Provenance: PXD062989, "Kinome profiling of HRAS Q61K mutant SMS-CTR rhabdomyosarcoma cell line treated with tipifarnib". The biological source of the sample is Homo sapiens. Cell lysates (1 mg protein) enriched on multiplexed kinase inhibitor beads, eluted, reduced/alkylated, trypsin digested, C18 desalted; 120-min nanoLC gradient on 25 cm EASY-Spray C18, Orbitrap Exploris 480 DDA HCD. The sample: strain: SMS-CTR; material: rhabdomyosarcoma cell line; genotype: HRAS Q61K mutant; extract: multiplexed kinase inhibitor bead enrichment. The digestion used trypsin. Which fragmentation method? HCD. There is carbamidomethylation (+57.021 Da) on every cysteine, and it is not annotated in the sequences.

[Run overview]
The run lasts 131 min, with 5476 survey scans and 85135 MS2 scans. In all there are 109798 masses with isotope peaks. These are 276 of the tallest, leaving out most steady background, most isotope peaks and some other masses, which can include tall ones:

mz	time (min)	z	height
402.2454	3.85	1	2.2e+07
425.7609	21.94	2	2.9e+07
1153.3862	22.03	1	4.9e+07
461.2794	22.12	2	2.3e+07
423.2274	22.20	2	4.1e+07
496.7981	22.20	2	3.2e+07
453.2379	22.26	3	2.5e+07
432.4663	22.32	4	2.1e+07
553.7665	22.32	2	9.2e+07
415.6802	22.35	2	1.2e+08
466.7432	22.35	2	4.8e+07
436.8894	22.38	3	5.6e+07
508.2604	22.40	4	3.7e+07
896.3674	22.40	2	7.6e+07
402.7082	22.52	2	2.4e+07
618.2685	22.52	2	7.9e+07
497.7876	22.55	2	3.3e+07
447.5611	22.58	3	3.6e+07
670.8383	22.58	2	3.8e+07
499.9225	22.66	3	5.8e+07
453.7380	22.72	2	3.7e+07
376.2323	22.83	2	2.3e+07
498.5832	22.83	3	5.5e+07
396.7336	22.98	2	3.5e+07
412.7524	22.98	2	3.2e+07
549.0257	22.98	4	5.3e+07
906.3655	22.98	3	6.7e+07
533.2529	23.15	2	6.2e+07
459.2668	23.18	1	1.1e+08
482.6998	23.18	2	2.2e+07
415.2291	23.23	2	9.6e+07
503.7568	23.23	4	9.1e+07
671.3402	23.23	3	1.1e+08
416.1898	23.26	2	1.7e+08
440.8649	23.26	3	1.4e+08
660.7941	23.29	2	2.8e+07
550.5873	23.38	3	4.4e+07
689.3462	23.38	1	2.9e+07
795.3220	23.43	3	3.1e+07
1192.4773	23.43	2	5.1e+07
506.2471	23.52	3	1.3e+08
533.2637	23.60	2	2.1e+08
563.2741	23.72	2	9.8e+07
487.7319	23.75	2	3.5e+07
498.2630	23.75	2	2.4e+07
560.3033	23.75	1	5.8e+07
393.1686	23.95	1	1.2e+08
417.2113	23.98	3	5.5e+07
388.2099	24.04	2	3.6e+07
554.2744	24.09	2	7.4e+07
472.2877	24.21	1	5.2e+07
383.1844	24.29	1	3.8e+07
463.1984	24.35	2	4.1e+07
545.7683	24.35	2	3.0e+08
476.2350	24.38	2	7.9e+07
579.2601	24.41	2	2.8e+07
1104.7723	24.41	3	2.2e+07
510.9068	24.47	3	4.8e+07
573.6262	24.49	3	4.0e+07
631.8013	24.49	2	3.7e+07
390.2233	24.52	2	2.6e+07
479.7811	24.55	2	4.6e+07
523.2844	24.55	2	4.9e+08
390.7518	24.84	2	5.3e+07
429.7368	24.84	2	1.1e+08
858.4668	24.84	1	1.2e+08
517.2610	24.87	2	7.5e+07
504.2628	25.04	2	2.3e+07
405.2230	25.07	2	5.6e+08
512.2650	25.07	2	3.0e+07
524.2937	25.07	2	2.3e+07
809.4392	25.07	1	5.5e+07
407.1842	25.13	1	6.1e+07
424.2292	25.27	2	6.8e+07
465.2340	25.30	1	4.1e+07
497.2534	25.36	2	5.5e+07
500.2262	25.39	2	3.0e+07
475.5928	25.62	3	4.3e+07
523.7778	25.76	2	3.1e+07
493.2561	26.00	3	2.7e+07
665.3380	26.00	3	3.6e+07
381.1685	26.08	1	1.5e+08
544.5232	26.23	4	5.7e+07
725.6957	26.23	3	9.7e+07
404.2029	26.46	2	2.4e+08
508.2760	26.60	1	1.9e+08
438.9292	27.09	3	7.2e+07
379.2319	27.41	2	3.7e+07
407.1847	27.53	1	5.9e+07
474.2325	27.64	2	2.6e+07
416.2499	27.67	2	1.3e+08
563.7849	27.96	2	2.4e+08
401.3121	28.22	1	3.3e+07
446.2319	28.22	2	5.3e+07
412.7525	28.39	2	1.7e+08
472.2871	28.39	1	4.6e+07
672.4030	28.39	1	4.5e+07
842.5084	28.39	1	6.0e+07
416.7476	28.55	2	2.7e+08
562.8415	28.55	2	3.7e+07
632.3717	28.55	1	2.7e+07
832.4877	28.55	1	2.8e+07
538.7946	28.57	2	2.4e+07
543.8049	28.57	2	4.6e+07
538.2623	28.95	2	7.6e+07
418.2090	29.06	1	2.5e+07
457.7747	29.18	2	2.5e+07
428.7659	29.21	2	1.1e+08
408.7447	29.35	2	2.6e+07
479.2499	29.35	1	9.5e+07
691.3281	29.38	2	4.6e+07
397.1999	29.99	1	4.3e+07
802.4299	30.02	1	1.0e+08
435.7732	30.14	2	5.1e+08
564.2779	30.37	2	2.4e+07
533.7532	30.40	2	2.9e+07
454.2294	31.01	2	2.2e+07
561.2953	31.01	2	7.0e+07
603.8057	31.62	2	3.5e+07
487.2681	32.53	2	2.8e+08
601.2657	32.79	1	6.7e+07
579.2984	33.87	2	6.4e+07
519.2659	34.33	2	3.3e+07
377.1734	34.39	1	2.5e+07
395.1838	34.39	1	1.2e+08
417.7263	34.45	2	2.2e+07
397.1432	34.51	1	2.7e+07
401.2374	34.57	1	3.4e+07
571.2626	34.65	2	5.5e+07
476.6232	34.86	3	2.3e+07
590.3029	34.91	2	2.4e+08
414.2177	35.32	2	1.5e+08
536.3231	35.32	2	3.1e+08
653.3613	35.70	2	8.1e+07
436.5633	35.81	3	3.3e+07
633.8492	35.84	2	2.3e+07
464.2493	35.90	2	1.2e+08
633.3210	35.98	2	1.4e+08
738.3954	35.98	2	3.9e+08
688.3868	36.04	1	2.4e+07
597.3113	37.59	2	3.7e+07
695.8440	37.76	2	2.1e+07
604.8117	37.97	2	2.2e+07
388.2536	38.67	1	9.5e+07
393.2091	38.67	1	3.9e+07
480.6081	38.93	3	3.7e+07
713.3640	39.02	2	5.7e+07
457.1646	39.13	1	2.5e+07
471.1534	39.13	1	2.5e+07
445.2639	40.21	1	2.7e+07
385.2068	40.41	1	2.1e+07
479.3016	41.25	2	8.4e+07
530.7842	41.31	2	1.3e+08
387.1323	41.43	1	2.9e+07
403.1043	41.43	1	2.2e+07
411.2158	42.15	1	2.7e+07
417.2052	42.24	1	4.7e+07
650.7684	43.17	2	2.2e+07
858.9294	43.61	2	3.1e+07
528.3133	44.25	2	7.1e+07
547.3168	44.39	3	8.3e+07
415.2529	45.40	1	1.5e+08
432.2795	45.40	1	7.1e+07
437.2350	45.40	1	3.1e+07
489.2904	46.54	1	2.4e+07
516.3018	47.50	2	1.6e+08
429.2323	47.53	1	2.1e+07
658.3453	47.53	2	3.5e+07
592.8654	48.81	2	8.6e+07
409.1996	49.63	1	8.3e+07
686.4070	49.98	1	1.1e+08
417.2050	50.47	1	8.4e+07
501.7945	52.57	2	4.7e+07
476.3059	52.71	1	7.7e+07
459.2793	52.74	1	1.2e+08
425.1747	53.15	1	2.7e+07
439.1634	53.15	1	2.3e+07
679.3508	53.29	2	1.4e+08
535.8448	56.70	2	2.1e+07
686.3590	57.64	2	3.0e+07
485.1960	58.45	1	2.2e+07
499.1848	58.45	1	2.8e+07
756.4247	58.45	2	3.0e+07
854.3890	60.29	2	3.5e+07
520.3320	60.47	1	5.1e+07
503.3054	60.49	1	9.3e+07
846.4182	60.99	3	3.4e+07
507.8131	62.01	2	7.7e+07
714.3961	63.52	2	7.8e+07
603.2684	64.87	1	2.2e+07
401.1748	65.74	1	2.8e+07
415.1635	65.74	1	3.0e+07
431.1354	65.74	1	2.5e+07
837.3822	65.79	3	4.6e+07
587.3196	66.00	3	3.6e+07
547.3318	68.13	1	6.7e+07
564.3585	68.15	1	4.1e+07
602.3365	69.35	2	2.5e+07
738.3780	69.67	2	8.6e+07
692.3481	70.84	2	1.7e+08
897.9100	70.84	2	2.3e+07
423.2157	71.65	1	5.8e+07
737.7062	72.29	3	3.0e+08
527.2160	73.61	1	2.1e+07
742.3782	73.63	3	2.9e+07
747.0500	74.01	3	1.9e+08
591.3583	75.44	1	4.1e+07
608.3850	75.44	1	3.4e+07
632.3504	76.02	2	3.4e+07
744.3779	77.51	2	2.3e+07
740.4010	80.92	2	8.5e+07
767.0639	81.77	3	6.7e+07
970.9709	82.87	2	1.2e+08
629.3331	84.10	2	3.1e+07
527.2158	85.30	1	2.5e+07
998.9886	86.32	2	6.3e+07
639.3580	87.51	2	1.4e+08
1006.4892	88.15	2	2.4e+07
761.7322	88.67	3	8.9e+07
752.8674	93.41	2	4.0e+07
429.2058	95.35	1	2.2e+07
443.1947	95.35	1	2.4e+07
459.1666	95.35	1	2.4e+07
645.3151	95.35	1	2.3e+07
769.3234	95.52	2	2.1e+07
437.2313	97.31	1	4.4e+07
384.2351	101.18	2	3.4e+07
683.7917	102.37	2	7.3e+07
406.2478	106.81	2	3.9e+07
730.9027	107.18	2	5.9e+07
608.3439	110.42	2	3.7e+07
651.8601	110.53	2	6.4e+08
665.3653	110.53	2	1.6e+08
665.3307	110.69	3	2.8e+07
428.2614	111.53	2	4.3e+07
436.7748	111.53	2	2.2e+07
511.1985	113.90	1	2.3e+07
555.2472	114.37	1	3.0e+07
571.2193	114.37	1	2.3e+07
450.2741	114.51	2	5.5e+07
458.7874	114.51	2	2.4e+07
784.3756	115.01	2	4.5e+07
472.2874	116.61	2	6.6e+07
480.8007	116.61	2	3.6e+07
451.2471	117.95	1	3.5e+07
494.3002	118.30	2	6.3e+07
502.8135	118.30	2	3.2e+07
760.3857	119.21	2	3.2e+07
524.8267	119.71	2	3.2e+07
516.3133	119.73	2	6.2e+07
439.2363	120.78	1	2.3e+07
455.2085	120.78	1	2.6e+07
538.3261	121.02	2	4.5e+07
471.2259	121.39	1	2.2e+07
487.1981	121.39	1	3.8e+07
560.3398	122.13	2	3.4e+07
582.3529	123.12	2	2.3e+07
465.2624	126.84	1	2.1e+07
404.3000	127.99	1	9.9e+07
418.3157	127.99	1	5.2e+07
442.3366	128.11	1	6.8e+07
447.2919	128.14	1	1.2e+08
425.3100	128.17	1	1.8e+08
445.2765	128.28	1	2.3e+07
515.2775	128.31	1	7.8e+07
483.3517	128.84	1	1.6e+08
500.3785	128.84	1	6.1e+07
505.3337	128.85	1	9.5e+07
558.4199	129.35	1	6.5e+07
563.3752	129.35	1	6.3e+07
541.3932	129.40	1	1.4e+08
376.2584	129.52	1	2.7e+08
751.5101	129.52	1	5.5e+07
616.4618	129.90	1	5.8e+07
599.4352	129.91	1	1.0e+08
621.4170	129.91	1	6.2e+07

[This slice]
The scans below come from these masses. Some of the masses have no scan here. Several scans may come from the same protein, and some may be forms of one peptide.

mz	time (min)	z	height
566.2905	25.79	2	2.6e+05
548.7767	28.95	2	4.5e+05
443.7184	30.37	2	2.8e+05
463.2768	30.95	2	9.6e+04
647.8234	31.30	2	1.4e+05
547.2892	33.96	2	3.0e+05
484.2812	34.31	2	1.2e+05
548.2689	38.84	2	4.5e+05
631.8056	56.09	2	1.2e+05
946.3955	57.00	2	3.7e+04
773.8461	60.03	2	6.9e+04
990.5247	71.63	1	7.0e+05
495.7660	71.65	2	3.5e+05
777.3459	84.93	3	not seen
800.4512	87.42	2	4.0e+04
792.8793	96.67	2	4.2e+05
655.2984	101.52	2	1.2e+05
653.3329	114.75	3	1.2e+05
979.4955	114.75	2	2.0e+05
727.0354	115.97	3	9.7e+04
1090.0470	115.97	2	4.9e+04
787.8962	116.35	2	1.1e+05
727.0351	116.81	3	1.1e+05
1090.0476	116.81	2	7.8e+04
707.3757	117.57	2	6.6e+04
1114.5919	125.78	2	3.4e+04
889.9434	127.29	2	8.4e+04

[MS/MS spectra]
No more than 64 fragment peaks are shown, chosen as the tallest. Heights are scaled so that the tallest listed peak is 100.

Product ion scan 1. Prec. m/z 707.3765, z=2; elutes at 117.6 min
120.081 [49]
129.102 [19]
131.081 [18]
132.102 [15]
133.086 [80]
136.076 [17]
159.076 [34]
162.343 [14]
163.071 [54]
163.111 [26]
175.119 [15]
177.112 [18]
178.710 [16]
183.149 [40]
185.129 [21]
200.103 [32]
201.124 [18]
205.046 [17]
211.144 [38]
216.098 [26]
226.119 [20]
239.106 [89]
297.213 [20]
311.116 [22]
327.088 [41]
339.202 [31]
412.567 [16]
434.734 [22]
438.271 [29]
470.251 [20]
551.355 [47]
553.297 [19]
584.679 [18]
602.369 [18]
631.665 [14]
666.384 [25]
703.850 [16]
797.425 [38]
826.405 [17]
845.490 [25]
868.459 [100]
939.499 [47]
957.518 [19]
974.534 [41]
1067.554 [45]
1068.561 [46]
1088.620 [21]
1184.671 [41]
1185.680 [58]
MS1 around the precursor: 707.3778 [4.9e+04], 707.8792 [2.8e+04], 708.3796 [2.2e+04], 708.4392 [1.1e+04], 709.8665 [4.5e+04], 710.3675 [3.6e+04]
Peak annotations:
* 163.071 = y2
* 183.149 = a2
* 211.144 = b2
* 216.098 = y3-H2O
* 339.202 = b3
* 438.271 = int(PQLV)
* 551.355 = b5
* 553.297 = int(PQLVD)
* 666.384 = b6
* 797.425 = b7
* 868.459 = b8
* 939.499 = b9
* 1067.554 = b10
* 1068.561 = b10 13C
Peptide call: LPQLVDMAAQIASG
Confidence: almost certain

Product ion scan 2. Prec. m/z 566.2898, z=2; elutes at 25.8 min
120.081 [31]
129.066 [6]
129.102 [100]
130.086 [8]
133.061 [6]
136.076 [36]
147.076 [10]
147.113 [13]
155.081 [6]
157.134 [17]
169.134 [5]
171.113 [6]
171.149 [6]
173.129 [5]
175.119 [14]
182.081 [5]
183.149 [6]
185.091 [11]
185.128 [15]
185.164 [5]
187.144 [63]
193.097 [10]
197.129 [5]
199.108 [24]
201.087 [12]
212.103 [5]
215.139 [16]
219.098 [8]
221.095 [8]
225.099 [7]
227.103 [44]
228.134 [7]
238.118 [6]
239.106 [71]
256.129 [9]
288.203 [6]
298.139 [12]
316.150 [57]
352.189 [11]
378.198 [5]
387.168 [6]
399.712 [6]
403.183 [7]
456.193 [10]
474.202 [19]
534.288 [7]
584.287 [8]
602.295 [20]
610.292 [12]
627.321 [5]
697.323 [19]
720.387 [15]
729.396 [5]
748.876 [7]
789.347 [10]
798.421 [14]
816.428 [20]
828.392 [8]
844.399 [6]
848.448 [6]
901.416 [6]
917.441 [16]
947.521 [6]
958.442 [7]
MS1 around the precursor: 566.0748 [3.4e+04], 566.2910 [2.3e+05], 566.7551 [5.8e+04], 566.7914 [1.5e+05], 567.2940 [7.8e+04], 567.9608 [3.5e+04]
Peak annotations:
* 187.144 = a2
* 197.129 = b2-H2O
* 201.087 = y2-H2O
* 215.139 = b2
* 219.098 = y2
* 238.118 = int(PGT-H2O)
* 256.129 = int(PGT)
* 298.139 = y3-H2O
* 316.150 = y3
* 387.168 = int(PGTM)
* 399.712 = b8-H2O^2+
* 403.183 = y4
* 474.202 = int(PGTMS)
* 729.396 = b7
* 789.347 = y8
* 798.421 = b8-H2O
* 816.428 = b8
* 917.441 = y9
Peptide call: TLKPGTMSPEA
Confidence: almost certain

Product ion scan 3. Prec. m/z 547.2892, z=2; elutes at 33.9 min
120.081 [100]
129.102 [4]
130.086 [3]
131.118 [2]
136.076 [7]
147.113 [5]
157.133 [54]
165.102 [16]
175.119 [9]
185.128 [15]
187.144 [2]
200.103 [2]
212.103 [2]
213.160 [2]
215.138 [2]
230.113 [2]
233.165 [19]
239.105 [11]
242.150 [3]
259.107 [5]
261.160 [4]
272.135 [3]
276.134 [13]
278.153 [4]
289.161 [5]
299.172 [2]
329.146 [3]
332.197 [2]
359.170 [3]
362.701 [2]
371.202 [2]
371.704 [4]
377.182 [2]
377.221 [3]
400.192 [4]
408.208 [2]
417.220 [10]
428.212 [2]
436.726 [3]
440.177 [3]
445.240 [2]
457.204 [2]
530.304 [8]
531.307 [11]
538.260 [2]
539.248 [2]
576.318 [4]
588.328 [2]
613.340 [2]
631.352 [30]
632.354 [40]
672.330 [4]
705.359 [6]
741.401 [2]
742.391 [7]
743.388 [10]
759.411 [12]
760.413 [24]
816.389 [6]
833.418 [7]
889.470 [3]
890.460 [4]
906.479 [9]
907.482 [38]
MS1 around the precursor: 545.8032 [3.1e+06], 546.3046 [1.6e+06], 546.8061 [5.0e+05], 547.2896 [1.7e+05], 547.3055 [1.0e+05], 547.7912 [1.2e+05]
Peak annotations:
* 120.081 = imm F
* 129.102 = y1-H2O
* 130.086 = y1-NH3
* 147.113 = y1
* 233.165 = a2
* 261.160 = b2
* 278.153 = y2
* 299.172 = int(AQV)
* 329.146 = int(QEA)
* 377.221 = y3
* 408.208 = y7-H2O^2+
* 428.212 = int(EAQV)
* 457.204 = int(QEAQ)
* 576.318 = y5
* 705.359 = y6
* 816.389 = y7-NH3
* 833.418 = y7
Peptide call: FLQEAQVMK
Confidence: highly likely

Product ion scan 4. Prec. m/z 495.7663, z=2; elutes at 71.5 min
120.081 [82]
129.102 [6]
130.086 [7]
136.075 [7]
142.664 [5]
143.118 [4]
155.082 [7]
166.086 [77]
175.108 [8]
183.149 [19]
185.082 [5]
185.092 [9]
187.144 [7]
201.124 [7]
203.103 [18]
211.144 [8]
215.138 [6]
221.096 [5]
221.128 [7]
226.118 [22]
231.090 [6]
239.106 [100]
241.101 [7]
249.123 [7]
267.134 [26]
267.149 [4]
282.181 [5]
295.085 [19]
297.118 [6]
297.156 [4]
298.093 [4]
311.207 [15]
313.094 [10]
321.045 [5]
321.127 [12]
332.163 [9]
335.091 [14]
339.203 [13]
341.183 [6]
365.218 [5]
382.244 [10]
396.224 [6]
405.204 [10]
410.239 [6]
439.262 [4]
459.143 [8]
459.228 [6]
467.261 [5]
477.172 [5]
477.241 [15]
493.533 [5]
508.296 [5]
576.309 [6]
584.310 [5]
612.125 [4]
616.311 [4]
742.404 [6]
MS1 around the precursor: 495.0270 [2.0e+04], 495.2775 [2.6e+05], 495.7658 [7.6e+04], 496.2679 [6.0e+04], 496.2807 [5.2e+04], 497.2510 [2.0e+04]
Peak annotations:
* 120.081 = imm F
* 166.086 = y1
* 226.118 = b3
* 249.123 = y2-H2O
* 267.134 = y2
* 282.181 = int(PLA)
* 311.207 = a4
* 339.203 = b4
* 382.244 = a5
* 396.224 = int(PLAGG)
* 410.239 = b5
* 467.261 = b6
Peptide call: AGPLAGGVTTF
Confidence: almost certain

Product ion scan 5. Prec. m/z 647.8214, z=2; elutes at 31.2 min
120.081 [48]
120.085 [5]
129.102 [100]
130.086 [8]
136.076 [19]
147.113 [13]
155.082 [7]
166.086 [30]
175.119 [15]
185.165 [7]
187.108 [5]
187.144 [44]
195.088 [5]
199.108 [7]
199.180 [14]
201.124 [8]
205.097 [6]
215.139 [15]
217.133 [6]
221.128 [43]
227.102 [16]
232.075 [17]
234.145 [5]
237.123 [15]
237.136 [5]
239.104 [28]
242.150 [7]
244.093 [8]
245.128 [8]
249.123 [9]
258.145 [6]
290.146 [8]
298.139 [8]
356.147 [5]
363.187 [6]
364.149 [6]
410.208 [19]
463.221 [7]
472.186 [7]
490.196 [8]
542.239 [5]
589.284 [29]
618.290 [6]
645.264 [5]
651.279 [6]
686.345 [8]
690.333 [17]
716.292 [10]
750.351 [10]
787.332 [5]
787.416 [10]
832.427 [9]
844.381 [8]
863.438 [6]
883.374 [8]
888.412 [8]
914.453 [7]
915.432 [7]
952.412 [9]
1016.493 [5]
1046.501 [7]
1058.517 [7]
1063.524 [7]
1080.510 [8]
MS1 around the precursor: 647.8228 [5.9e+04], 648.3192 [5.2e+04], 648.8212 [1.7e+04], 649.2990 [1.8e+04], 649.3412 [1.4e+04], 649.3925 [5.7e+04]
Compared with scan 2, this peptide measures about 163.06 Da heavier. Recurring here: scan 2's b2. Moved by the same mass: that scan's y8 to 952.412 (y9 here), y9 to 1080.510 (y10 here).
Peak annotations:
* 120.081 = imm F
* 166.086 = y1
* 187.144 = a2
* 215.139 = b2
* 237.123 = y2
* 298.139 = int(PEA)
* 463.221 = y4
* 490.196 = int(PGTM[Oxidation]S)
* 832.427 = b8
* 888.412 = y9-CH4SO
* 952.412 = y9
* 1058.517 = b10
* 1080.510 = y10
Peptide call: TLKPGTM[Oxidation]SPEAF
Confidence: about even

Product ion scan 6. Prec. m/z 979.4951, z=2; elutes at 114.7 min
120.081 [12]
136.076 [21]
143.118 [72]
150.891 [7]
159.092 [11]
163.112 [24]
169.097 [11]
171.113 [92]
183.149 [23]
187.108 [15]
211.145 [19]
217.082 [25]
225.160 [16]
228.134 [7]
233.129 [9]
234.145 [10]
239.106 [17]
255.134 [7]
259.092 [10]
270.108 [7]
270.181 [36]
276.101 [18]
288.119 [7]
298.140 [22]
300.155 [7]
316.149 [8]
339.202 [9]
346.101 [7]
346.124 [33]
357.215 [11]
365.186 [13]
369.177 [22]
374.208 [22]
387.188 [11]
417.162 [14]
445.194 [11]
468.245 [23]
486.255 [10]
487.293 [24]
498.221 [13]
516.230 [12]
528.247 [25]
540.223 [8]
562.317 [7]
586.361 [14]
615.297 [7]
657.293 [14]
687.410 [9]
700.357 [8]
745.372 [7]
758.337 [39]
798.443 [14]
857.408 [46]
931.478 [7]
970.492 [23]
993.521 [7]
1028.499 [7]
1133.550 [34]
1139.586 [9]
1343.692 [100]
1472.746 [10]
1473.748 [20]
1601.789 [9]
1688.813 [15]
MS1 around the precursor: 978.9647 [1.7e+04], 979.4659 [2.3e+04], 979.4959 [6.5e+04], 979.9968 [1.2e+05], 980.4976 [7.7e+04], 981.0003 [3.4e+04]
Peak annotations:
* 136.076 = imm Y
* 143.118 = a2
* 169.097 = int(VS-H2O)
* 171.113 = b2
* 183.149 = int(PI-CO)
* 187.108 = int(VS)
* 211.145 = int(PI)
* 217.082 = int(SE)
* 234.145 = y2
* 259.092 = int(EE)
* 270.181 = b3
* 298.140 = int(VSE-H2O)
* 316.149 = int(VSE)
* 339.202 = b4-H2O
* 346.124 = int(SEE)
* 357.215 = b4
* 365.186 = y3
* 374.208 = int(PIY)
* 445.194 = int(VSEE)
* 468.245 = b5-H2O
* 486.255 = b5
* 487.293 = int(PIYI)
* 528.247 = y4
* 586.361 = int(PIYIV)
* 615.297 = b6
* 657.293 = y5
* 687.410 = int(PIYIVT)
* 758.337 = y6
* 857.408 = y7
* 970.492 = y8
* 1133.550 = y9
* 1343.692 = y11
* 1472.746 = y12
* 1601.789 = y13
* 1688.813 = y14
Peptide call: AVVSEEPIYIVTEYMSK
Confidence: almost certain

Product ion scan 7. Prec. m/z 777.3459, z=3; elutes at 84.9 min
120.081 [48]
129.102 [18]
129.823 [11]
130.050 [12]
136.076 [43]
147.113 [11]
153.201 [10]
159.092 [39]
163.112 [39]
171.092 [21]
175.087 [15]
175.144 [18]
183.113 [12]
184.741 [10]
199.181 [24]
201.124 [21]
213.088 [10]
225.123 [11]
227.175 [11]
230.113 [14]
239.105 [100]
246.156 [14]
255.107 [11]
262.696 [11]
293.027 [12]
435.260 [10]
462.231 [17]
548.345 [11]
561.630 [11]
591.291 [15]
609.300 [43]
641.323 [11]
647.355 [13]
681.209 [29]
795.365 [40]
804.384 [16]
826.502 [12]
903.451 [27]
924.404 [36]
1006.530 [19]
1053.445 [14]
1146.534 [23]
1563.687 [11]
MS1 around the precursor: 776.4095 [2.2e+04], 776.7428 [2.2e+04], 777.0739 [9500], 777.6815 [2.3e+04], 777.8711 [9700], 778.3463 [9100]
Peak annotations:
* 120.081 = imm F
* 136.076 = imm Y
* 159.092 = imm W
* 246.156 = y2
* 462.231 = y4
* 591.291 = y5-H2O
* 609.300 = y5
* 641.323 = b5
* 795.365 = y7
* 804.384 = b6
* 903.451 = b7
* 924.404 = y8
* 1053.445 = y9
* 1146.534 = b10
Peptide call: AFVHWYVGEGMEEGEFSEAR
Confidence: almost certain

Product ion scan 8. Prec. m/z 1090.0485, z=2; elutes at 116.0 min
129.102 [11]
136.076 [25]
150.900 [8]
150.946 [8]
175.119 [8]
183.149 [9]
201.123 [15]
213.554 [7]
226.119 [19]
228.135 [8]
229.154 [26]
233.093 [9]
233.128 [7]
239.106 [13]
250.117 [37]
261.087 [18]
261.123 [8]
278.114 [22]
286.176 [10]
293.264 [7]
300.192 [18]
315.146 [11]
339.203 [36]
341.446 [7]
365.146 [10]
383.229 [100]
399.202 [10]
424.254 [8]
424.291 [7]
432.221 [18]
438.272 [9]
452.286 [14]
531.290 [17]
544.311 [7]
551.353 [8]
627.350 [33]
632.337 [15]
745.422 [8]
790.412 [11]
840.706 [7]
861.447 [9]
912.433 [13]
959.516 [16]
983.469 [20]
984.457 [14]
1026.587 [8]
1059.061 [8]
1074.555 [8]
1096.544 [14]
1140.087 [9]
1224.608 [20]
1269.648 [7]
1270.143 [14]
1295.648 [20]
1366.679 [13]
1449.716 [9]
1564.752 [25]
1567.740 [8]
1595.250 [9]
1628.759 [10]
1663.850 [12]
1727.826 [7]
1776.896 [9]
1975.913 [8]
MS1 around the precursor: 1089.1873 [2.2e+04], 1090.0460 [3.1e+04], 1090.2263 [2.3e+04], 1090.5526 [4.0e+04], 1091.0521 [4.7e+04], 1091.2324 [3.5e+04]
Peak annotations:
* 136.076 = imm Y
* 175.119 = y1
* 183.149 = a2
* 339.203 = b3
* 424.291 = a4
* 438.272 = int(PQLV)
* 452.286 = b4
* 551.353 = b5
* 912.433 = y8
* 983.469 = y9
* 1096.544 = y10
* 1224.608 = y11
* 1295.648 = y12
* 1366.679 = y13
* 1449.716 = y14-CH4SO
* 1564.752 = y15-CH4SO
* 1628.759 = y15
* 1727.826 = y16
* 1776.896 = b17
Peptide call: LPQLVDM[Oxidation]AAQIASGMAYVER
Confidence: almost certain

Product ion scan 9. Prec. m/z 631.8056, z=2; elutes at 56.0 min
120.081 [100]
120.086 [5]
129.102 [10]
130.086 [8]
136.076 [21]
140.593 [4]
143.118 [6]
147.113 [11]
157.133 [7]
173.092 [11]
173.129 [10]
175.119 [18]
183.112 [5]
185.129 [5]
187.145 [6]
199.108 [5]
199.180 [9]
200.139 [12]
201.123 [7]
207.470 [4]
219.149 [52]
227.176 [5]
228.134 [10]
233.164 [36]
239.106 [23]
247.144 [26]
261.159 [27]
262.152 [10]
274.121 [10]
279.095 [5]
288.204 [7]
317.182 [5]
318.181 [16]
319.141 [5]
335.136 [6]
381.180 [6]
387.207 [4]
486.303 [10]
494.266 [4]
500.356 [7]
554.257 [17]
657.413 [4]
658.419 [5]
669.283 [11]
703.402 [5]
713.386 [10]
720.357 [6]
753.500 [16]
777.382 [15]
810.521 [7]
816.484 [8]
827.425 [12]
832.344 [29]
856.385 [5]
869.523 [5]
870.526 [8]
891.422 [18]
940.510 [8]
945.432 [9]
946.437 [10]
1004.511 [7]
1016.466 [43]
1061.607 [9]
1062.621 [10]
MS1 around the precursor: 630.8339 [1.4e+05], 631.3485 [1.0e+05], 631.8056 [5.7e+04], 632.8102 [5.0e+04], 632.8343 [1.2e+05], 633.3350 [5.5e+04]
Peak annotations:
* 120.081 = imm F
* 136.076 = imm Y
* 157.133 = int(AL-CO)
* 175.119 = y1
* 185.129 = int(AL)
* 219.149 = a2
* 247.144 = b2
* 262.152 = y2
* 279.095 = int(YD)
* 318.181 = b3
* 554.257 = y4
* 669.283 = y5
* 832.344 = y6
* 945.432 = y7
* 946.437 = y7 13C
* 1016.466 = y8
Peptide call: FVALYDYESR
Confidence: almost certain

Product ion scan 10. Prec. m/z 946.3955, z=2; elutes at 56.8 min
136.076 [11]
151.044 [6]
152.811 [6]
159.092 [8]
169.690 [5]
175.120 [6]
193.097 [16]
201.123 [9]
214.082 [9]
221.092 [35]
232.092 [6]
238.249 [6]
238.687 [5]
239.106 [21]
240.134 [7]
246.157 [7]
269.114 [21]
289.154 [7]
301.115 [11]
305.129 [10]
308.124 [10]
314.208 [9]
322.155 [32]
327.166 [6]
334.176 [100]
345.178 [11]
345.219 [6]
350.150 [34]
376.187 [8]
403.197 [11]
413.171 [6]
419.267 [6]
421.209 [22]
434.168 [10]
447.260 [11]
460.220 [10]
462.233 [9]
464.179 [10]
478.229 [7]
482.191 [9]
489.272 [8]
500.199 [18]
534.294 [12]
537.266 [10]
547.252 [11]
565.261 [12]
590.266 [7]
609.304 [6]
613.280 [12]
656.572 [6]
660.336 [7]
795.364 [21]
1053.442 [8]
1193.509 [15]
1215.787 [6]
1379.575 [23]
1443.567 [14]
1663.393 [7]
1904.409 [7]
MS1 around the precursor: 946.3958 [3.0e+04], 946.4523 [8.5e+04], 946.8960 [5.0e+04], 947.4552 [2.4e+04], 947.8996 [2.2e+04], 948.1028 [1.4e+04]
Against scan 7, this peptide measures about 438.24 Da lighter. Shared peaks include scan 7's y2, y4, y5, y7 and y9.
Peak annotations:
* 136.076 = imm Y
* 159.092 = imm W
* 175.120 = y1
* 246.157 = y2
* 322.155 = a2
* 350.150 = b2
* 462.233 = y4
* 609.304 = y5
* 795.364 = y7
* 1053.442 = y9
* 1193.509 = y11-CH4SO
* 1379.575 = y13-CH4SO
* 1443.567 = y13
Peptide call: WYVGEGM[Oxidation]EEGEFSEAR
Confidence: almost certain

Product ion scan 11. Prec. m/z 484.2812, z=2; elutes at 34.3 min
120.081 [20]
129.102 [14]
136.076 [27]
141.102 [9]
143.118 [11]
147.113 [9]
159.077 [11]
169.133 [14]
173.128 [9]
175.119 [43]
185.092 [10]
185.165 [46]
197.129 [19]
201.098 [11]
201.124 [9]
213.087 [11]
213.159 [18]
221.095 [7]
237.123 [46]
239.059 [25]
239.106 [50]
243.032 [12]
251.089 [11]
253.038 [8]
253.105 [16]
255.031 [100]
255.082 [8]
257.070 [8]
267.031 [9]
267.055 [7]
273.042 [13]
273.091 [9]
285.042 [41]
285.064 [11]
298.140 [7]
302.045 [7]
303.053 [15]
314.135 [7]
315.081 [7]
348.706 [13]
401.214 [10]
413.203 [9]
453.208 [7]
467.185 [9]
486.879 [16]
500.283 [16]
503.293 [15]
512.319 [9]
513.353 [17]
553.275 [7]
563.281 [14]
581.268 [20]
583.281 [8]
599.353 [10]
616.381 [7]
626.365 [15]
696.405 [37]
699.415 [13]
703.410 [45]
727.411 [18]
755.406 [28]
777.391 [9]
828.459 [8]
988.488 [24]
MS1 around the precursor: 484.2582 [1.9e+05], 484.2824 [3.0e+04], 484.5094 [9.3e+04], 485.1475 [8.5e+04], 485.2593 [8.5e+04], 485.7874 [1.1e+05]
Peak annotations:
* 159.077 = b2
* 175.119 = y1
* 348.706 = y6^2+
* 401.214 = y3
* 500.283 = y4
* 599.353 = y5
* 696.405 = y6
Peptide call: TGLPVVPER
Confidence: highly likely

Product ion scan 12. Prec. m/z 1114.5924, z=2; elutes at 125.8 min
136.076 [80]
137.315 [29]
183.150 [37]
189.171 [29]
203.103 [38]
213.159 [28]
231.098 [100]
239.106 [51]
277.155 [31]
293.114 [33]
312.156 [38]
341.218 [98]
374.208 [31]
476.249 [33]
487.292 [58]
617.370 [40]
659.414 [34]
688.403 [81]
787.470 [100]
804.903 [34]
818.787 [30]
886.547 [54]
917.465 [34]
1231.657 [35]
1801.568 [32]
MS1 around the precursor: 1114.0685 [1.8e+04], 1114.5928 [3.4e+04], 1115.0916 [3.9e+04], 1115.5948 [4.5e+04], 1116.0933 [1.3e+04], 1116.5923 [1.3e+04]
Peak annotations:
* 136.076 = imm Y
* 203.103 = int(TE-CO)
* 213.159 = b2
* 231.098 = int(TE)
* 277.155 = int(LY)
* 293.114 = y2-H2O
* 341.218 = b3
* 374.208 = int(PIY)
* 476.249 = int(QLYA)
* 487.292 = int(PIYI)
* 617.370 = b5
* 688.403 = b6
* 787.470 = b7
* 886.547 = b8
* 1231.657 = b11
Peptide call: LVQLYAVVSEEPIYIVTEY
Confidence: highly likely

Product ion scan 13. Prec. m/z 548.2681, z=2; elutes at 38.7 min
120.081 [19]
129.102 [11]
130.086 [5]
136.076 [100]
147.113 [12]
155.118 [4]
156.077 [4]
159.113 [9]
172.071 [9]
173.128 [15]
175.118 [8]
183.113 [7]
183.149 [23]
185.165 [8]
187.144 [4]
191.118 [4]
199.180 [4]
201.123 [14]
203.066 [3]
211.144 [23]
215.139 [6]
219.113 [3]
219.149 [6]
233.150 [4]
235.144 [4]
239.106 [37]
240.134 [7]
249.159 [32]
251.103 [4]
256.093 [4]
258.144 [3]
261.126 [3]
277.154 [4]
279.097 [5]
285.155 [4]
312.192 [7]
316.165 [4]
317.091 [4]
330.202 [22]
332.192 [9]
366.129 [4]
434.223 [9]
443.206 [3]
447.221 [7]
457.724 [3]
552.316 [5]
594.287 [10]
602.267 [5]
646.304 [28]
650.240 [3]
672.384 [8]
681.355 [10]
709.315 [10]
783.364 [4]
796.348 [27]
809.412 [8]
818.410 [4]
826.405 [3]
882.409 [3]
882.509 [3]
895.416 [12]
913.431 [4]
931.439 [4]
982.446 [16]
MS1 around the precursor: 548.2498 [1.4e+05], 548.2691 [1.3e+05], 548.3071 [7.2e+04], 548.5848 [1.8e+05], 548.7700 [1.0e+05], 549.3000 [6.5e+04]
Peak annotations:
* 120.081 = imm F
* 129.102 = y1-H2O
* 130.086 = y1-NH3
* 147.113 = y1
* 173.128 = a2
* 183.113 = b2-H2O
* 201.123 = b2
* 332.192 = y3
* 447.221 = y4
* 594.287 = y5
* 709.315 = y6
* 796.348 = y7
* 895.416 = y8
* 982.446 = y9
Peptide call: LSVSDFDNAK
Confidence: almost certain

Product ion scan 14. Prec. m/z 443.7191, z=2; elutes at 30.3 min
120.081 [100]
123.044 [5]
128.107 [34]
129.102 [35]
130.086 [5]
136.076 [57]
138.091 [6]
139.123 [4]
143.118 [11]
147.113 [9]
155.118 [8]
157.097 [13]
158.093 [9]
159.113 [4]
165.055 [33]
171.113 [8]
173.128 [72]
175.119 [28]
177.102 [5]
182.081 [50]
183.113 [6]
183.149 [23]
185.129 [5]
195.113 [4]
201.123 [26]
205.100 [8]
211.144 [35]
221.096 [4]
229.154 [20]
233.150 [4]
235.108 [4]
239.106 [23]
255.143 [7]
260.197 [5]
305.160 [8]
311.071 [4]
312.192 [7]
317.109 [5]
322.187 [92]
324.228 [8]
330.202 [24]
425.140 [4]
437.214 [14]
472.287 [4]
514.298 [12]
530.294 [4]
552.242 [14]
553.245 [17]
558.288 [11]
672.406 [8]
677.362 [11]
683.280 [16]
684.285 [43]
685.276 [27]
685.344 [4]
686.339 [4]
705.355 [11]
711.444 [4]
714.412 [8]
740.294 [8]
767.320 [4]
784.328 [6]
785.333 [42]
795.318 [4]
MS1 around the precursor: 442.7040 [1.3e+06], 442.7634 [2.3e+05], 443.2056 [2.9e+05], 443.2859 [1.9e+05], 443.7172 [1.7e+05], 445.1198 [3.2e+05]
Peak annotations: nothing assigned
Peptide call: not identified

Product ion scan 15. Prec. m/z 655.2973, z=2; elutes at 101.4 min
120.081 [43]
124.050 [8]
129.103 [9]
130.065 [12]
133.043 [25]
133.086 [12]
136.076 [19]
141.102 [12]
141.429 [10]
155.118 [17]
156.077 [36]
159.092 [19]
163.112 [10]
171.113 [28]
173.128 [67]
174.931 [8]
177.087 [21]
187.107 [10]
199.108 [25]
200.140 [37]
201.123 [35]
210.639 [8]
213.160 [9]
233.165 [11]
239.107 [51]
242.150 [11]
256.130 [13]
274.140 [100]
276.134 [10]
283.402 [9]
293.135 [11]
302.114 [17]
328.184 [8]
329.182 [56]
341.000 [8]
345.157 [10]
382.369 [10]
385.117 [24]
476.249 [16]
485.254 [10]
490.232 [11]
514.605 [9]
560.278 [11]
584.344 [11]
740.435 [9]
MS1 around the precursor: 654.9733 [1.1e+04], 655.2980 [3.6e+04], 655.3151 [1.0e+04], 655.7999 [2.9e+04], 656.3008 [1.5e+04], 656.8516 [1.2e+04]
Peak annotations:
* 120.081 = imm F
* 133.043 = imm C(cam)
* 159.092 = imm W
* 171.113 = int(PT-CO)
* 173.128 = a2
* 177.087 = y2
* 199.108 = int(PT)
* 201.123 = b2
* 242.150 = int(IQ)
* 256.130 = y3-H2O
* 274.140 = y3
* 276.134 = int(QF)
* 302.114 = int(DW)
* 329.182 = b3
* 476.249 = b4
* 490.232 = int(QFVD)
Peptide call: SIQFVDWCPTG
Confidence: almost certain

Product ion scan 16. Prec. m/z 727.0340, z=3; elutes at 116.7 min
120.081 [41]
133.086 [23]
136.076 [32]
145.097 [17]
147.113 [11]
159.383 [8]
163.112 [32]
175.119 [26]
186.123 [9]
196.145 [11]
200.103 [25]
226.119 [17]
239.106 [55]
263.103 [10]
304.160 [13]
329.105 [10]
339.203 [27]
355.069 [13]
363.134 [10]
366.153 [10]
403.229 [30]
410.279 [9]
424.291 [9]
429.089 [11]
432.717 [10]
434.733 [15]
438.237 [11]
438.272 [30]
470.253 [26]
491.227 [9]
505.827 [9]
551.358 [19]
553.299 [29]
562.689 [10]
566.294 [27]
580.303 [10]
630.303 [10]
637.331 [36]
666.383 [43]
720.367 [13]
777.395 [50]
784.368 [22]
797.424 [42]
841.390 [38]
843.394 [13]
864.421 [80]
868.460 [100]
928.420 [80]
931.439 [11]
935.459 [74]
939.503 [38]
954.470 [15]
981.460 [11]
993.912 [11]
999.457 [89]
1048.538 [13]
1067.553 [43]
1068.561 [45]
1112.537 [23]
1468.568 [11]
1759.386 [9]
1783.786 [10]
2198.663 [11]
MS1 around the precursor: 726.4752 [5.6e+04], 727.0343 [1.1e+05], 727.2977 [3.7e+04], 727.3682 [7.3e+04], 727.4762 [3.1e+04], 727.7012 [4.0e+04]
Same neutral mass as scan 8, in a different charge state. A modification may sit on another residue here, which would move the fragments between the two sites. Shared peaks include that scan's b3, b5 and y1.
Peak annotations:
* 136.076 = imm Y
* 175.119 = y1
* 200.103 = int(AQ)
* 226.119 = int(PQ)
* 304.160 = y2
* 339.203 = b3
* 363.134 = int(ASGM[Oxidation])
* 403.229 = y3
* 438.272 = int(PQLV)
* 491.227 = y9-H2O^2+
* 551.358 = b5
* 553.299 = int(PQLVD)
* 566.294 = y4
* 637.331 = y5
* 666.383 = b6
* 720.367 = y6-CH4SO
* 777.395 = y7-CH4SO
* 784.368 = y6
* 797.424 = b7
* 841.390 = y7
* 864.421 = y8-CH4SO
* 868.460 = b8
* 928.420 = y8
* 935.459 = y9-CH4SO
* 939.503 = b9
* 999.457 = y9
* 1048.538 = y10-CH4SO
* 1067.553 = b10
* 1068.561 = b10 13C
* 1112.537 = y10
Peptide call: LPQLVDMAAQIASGM[Oxidation]AYVER
Confidence: highly likely

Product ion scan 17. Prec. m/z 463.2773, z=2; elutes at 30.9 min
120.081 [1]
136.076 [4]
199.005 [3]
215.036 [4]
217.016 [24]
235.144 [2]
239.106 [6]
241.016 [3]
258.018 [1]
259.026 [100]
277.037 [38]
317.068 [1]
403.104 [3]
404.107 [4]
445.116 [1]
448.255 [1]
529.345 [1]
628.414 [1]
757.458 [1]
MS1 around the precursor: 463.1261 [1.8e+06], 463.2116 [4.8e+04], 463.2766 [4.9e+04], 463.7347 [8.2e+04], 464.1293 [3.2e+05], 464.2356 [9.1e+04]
Peak annotations:
* 529.345 = y5
* 628.414 = y6
* 757.458 = y7
Peptide call: APEVILGAR
Confidence: highly likely

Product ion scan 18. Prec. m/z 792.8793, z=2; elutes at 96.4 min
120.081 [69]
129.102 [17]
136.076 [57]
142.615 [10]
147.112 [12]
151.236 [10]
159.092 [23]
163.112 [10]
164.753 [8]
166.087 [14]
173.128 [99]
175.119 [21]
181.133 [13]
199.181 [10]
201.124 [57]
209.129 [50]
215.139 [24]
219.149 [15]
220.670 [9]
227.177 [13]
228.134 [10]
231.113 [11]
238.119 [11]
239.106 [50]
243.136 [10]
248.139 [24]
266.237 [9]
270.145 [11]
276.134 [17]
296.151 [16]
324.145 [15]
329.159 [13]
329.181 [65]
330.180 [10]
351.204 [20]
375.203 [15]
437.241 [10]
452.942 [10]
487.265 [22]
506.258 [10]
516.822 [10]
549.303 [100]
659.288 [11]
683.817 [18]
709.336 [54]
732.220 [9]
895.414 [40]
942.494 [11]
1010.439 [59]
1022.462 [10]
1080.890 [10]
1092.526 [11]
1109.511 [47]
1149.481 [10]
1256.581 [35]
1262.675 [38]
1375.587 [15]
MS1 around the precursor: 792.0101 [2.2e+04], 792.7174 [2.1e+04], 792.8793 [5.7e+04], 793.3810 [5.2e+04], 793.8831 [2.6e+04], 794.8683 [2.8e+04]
Relative to scan 15, this peptide measures about 275.16 Da heavier. Recurring here: that scan's b2 and b3. Moved by the same mass: that scan's y3 to 549.303 (y5 here).
Peak annotations:
* 120.081 = imm F
* 129.102 = y1-H2O
* 147.112 = y1
* 159.092 = imm W
* 173.128 = a2
* 201.124 = b2
* 248.139 = int(QF-CO)
* 276.134 = int(QF)
* 329.181 = b3
* 351.204 = y3
* 375.203 = int(QFV)
* 549.303 = y5
* 683.817 = y11-H2O^2+
* 709.336 = y6
* 895.414 = y7
* 1010.439 = y8
* 1109.511 = y9
* 1256.581 = y10
Peptide call: SIQFVDWCPTGFK
Confidence: almost certain

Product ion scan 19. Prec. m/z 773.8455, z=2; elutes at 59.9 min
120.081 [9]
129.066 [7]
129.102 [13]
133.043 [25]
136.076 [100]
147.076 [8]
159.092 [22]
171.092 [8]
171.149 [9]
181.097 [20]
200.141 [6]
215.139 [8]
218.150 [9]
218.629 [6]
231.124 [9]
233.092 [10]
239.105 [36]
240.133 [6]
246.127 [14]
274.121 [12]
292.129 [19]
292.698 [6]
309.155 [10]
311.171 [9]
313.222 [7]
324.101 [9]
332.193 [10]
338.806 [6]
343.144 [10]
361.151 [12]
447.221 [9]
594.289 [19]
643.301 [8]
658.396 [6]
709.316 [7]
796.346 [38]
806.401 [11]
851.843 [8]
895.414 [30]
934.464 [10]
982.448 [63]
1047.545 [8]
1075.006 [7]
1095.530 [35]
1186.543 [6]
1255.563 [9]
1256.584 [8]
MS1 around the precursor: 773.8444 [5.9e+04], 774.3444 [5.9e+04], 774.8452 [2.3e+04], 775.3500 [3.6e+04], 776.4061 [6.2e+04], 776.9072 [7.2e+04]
Compared with scan 13, the neutral mass is about 451.15 Da heavier. Recurring here: scan 13's y3, y4, y5, y6, y7, y8 and y9.
Peak annotations:
* 120.081 = imm F
* 129.066 = b2
* 129.102 = y1-H2O
* 133.043 = imm C(cam)
* 136.076 = imm Y
* 200.141 = y2-H2O
* 218.150 = y2
* 274.121 = b3-H2O
* 292.129 = b3
* 324.101 = int(YC)
* 332.193 = y3
* 447.221 = y4
* 594.289 = y5
* 709.316 = y6
* 796.346 = y7
* 895.414 = y8
* 982.448 = y9
* 1095.530 = y10
* 1255.563 = y11
Peptide call: GAYCLSVSDFDNAK
Confidence: almost certain

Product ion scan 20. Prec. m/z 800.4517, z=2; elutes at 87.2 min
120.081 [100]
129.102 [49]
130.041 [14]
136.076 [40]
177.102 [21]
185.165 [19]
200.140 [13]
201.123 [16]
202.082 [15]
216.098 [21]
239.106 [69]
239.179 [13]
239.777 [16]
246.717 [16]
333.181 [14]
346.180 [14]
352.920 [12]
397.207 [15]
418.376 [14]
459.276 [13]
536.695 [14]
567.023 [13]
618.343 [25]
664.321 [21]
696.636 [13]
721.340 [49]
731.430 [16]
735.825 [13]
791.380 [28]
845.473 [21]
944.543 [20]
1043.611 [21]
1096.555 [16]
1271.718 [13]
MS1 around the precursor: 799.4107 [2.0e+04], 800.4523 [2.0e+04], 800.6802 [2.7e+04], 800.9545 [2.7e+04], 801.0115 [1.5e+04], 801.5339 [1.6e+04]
Peak annotations:
* 129.102 = y1-H2O
* 201.123 = b2
* 618.343 = y5
* 731.430 = y6
* 845.473 = y7
* 944.543 = y8
* 1043.611 = y9
* 1271.718 = y11
Peptide call: LSQEVVVNLLQETK
Confidence: almost certain

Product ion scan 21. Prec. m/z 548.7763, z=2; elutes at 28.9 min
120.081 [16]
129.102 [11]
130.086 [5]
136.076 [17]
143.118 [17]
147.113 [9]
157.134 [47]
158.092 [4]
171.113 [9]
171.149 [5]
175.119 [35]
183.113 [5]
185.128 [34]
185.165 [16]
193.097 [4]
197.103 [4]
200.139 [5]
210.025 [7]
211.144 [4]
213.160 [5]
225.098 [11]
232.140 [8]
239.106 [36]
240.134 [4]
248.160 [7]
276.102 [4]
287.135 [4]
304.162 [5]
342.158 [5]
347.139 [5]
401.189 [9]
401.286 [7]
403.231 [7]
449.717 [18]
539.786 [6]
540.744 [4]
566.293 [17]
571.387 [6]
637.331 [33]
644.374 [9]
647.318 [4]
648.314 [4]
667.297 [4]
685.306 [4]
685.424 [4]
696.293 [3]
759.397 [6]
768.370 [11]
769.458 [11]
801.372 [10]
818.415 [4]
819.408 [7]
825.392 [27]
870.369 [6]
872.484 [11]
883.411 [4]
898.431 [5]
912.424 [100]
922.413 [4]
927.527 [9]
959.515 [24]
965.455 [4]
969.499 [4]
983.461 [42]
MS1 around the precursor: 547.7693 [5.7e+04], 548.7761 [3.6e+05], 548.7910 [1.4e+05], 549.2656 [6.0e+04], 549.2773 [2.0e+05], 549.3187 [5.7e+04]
Relative to scan 16, the neutral mass is about 1082.54 Da lighter. Shared peaks include that scan's y1, y2, y3, y4 and y5.
Peak annotations:
* 136.076 = imm Y
* 157.134 = a2
* 158.092 = y1-NH3
* 175.119 = y1
* 185.128 = b2
* 276.102 = int(SGM)
* 287.135 = y2-NH3
* 304.162 = y2
* 347.139 = int(ASGM)
* 403.231 = y3
* 566.293 = y4
* 637.331 = y5
* 768.370 = y6
* 825.392 = y7
* 912.424 = y8
* 965.455 = y9-H2O
* 983.461 = y9
Peptide call: IASGMAYVER
Confidence: almost certain

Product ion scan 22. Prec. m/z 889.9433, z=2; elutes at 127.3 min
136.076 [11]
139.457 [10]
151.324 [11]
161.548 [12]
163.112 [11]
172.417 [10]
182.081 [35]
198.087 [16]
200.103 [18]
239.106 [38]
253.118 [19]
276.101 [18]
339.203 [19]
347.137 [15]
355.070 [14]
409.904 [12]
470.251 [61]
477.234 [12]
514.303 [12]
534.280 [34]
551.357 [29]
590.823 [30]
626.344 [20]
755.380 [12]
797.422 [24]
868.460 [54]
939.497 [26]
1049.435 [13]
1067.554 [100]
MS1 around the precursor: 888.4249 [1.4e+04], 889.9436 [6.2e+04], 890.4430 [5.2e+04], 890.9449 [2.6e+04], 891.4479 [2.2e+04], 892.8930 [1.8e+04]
Relative to scan 1, the neutral mass is about 365.13 Da heavier. Recurring here: that scan's b3, b5, b7, b8, b9 and b10.
Peak annotations:
* 136.076 = imm Y
* 182.081 = y1
* 200.103 = int(AQ)
* 253.118 = y2
* 276.101 = int(SGM)
* 339.203 = b3
* 347.137 = int(ASGM)
* 551.357 = b5
* 797.422 = b7
* 868.460 = b8
* 939.497 = b9
* 1067.554 = b10
Peptide call: LPQLVDMAAQIASGMAY
Confidence: almost certain

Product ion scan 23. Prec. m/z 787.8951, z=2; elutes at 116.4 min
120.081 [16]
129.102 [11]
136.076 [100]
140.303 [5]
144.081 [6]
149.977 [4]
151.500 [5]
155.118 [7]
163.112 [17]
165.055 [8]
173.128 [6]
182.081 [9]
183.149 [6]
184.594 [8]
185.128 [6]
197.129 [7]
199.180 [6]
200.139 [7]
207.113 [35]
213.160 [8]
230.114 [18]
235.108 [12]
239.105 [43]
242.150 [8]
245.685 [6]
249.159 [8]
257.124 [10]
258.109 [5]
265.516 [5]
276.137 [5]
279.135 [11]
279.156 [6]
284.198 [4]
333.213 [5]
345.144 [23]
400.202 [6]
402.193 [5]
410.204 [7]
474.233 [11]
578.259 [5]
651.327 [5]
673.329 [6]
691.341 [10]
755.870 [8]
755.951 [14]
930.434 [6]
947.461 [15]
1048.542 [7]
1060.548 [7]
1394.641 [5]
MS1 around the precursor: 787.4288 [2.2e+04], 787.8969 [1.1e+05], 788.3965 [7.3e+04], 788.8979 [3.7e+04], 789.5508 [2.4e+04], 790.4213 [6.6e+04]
Peak annotations:
* 120.081 = imm F
* 136.076 = imm Y
* 182.081 = y1
* 230.114 = b2
* 284.198 = int(LVA)
* 345.144 = y2
* 578.259 = b5
* 673.329 = b6-H2O
* 691.341 = b6
* 930.434 = b8-NH3
* 947.461 = b8
* 1060.548 = b9
Peptide call: TQFNSLQQLVAYY
Confidence: almost certain

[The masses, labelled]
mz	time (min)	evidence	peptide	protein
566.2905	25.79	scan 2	TLKPGTMSPEA	SRC
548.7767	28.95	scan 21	IASGMAYVER	SRC
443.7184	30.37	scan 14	no label	-
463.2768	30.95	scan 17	APEVILGAR	DYRK2
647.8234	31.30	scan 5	TLKPGTM[Oxidation]SPEAF (uncertain)	SRC, if the peptide is right
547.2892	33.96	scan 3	FLQEAQVMK	SRC
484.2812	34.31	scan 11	TGLPVVPER	DYRK2
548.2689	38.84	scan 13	LSVSDFDNAK	SRC
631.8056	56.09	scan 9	FVALYDYESR	SRC
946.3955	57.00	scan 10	WYVGEGM[Oxidation]EEGEFSEAR	TUBA1B (or a close relative)
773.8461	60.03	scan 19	GAYCLSVSDFDNAK	SRC
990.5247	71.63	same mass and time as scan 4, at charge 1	AGPLAGGVTTF	SRC
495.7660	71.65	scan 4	AGPLAGGVTTF	SRC
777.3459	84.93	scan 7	AFVHWYVGEGMEEGEFSEAR	TUBA1B (or a close relative)
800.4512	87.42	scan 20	LSQEVVVNLLQETK	EXOC5
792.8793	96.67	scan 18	SIQFVDWCPTGFK	TUBA1B (or a close relative)
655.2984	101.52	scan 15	SIQFVDWCPTG	TUBA1B (or a close relative)
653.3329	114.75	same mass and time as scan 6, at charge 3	AVVSEEPIYIVTEYMSK	SRC
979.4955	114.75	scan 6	AVVSEEPIYIVTEYMSK	SRC
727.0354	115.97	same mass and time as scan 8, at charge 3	LPQLVDM[Oxidation]AAQIASGMAYVER	SRC
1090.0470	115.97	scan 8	LPQLVDM[Oxidation]AAQIASGMAYVER	SRC
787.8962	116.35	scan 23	TQFNSLQQLVAYY	SRC
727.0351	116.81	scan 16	LPQLVDMAAQIASGM[Oxidation]AYVER	SRC
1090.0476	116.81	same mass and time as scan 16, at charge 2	LPQLVDMAAQIASGM[Oxidation]AYVER	SRC
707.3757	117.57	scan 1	LPQLVDMAAQIASG	SRC
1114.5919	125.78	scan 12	LVQLYAVVSEEPIYIVTEY	SRC (or a close relative)
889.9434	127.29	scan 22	LPQLVDMAAQIASGMAY	SRC

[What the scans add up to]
- Scans 1, 2, 3, 4, 6, 8, 9, 12, 13, 16, 19, 21, 22 and 23: 13 peptides of Proto-oncogene tyrosine-protein kinase Src (SRC, P12931). These scans cover residues 79-98, 185-198, 221-233, 299-318, 325-346 and 363-382 of its 536 residues. 1 of the peptides could also come from a close relative. Scan 5 may belong here too.
- Scans 7, 10, 15 and 18: 4 peptides of Tubulin alpha-1B chain (TUBA1B, P68363). These scans cover residues 340-352 and 403-422 of its 451 residues. Each could also come from a close relative.
- Scans 11 and 17: 2 peptides of Dual specificity tyrosine-phosphorylation-regulated kinase 2 (DYRK2, Q92630). These scans cover residues 117-125 and 390-398 of its 601 residues.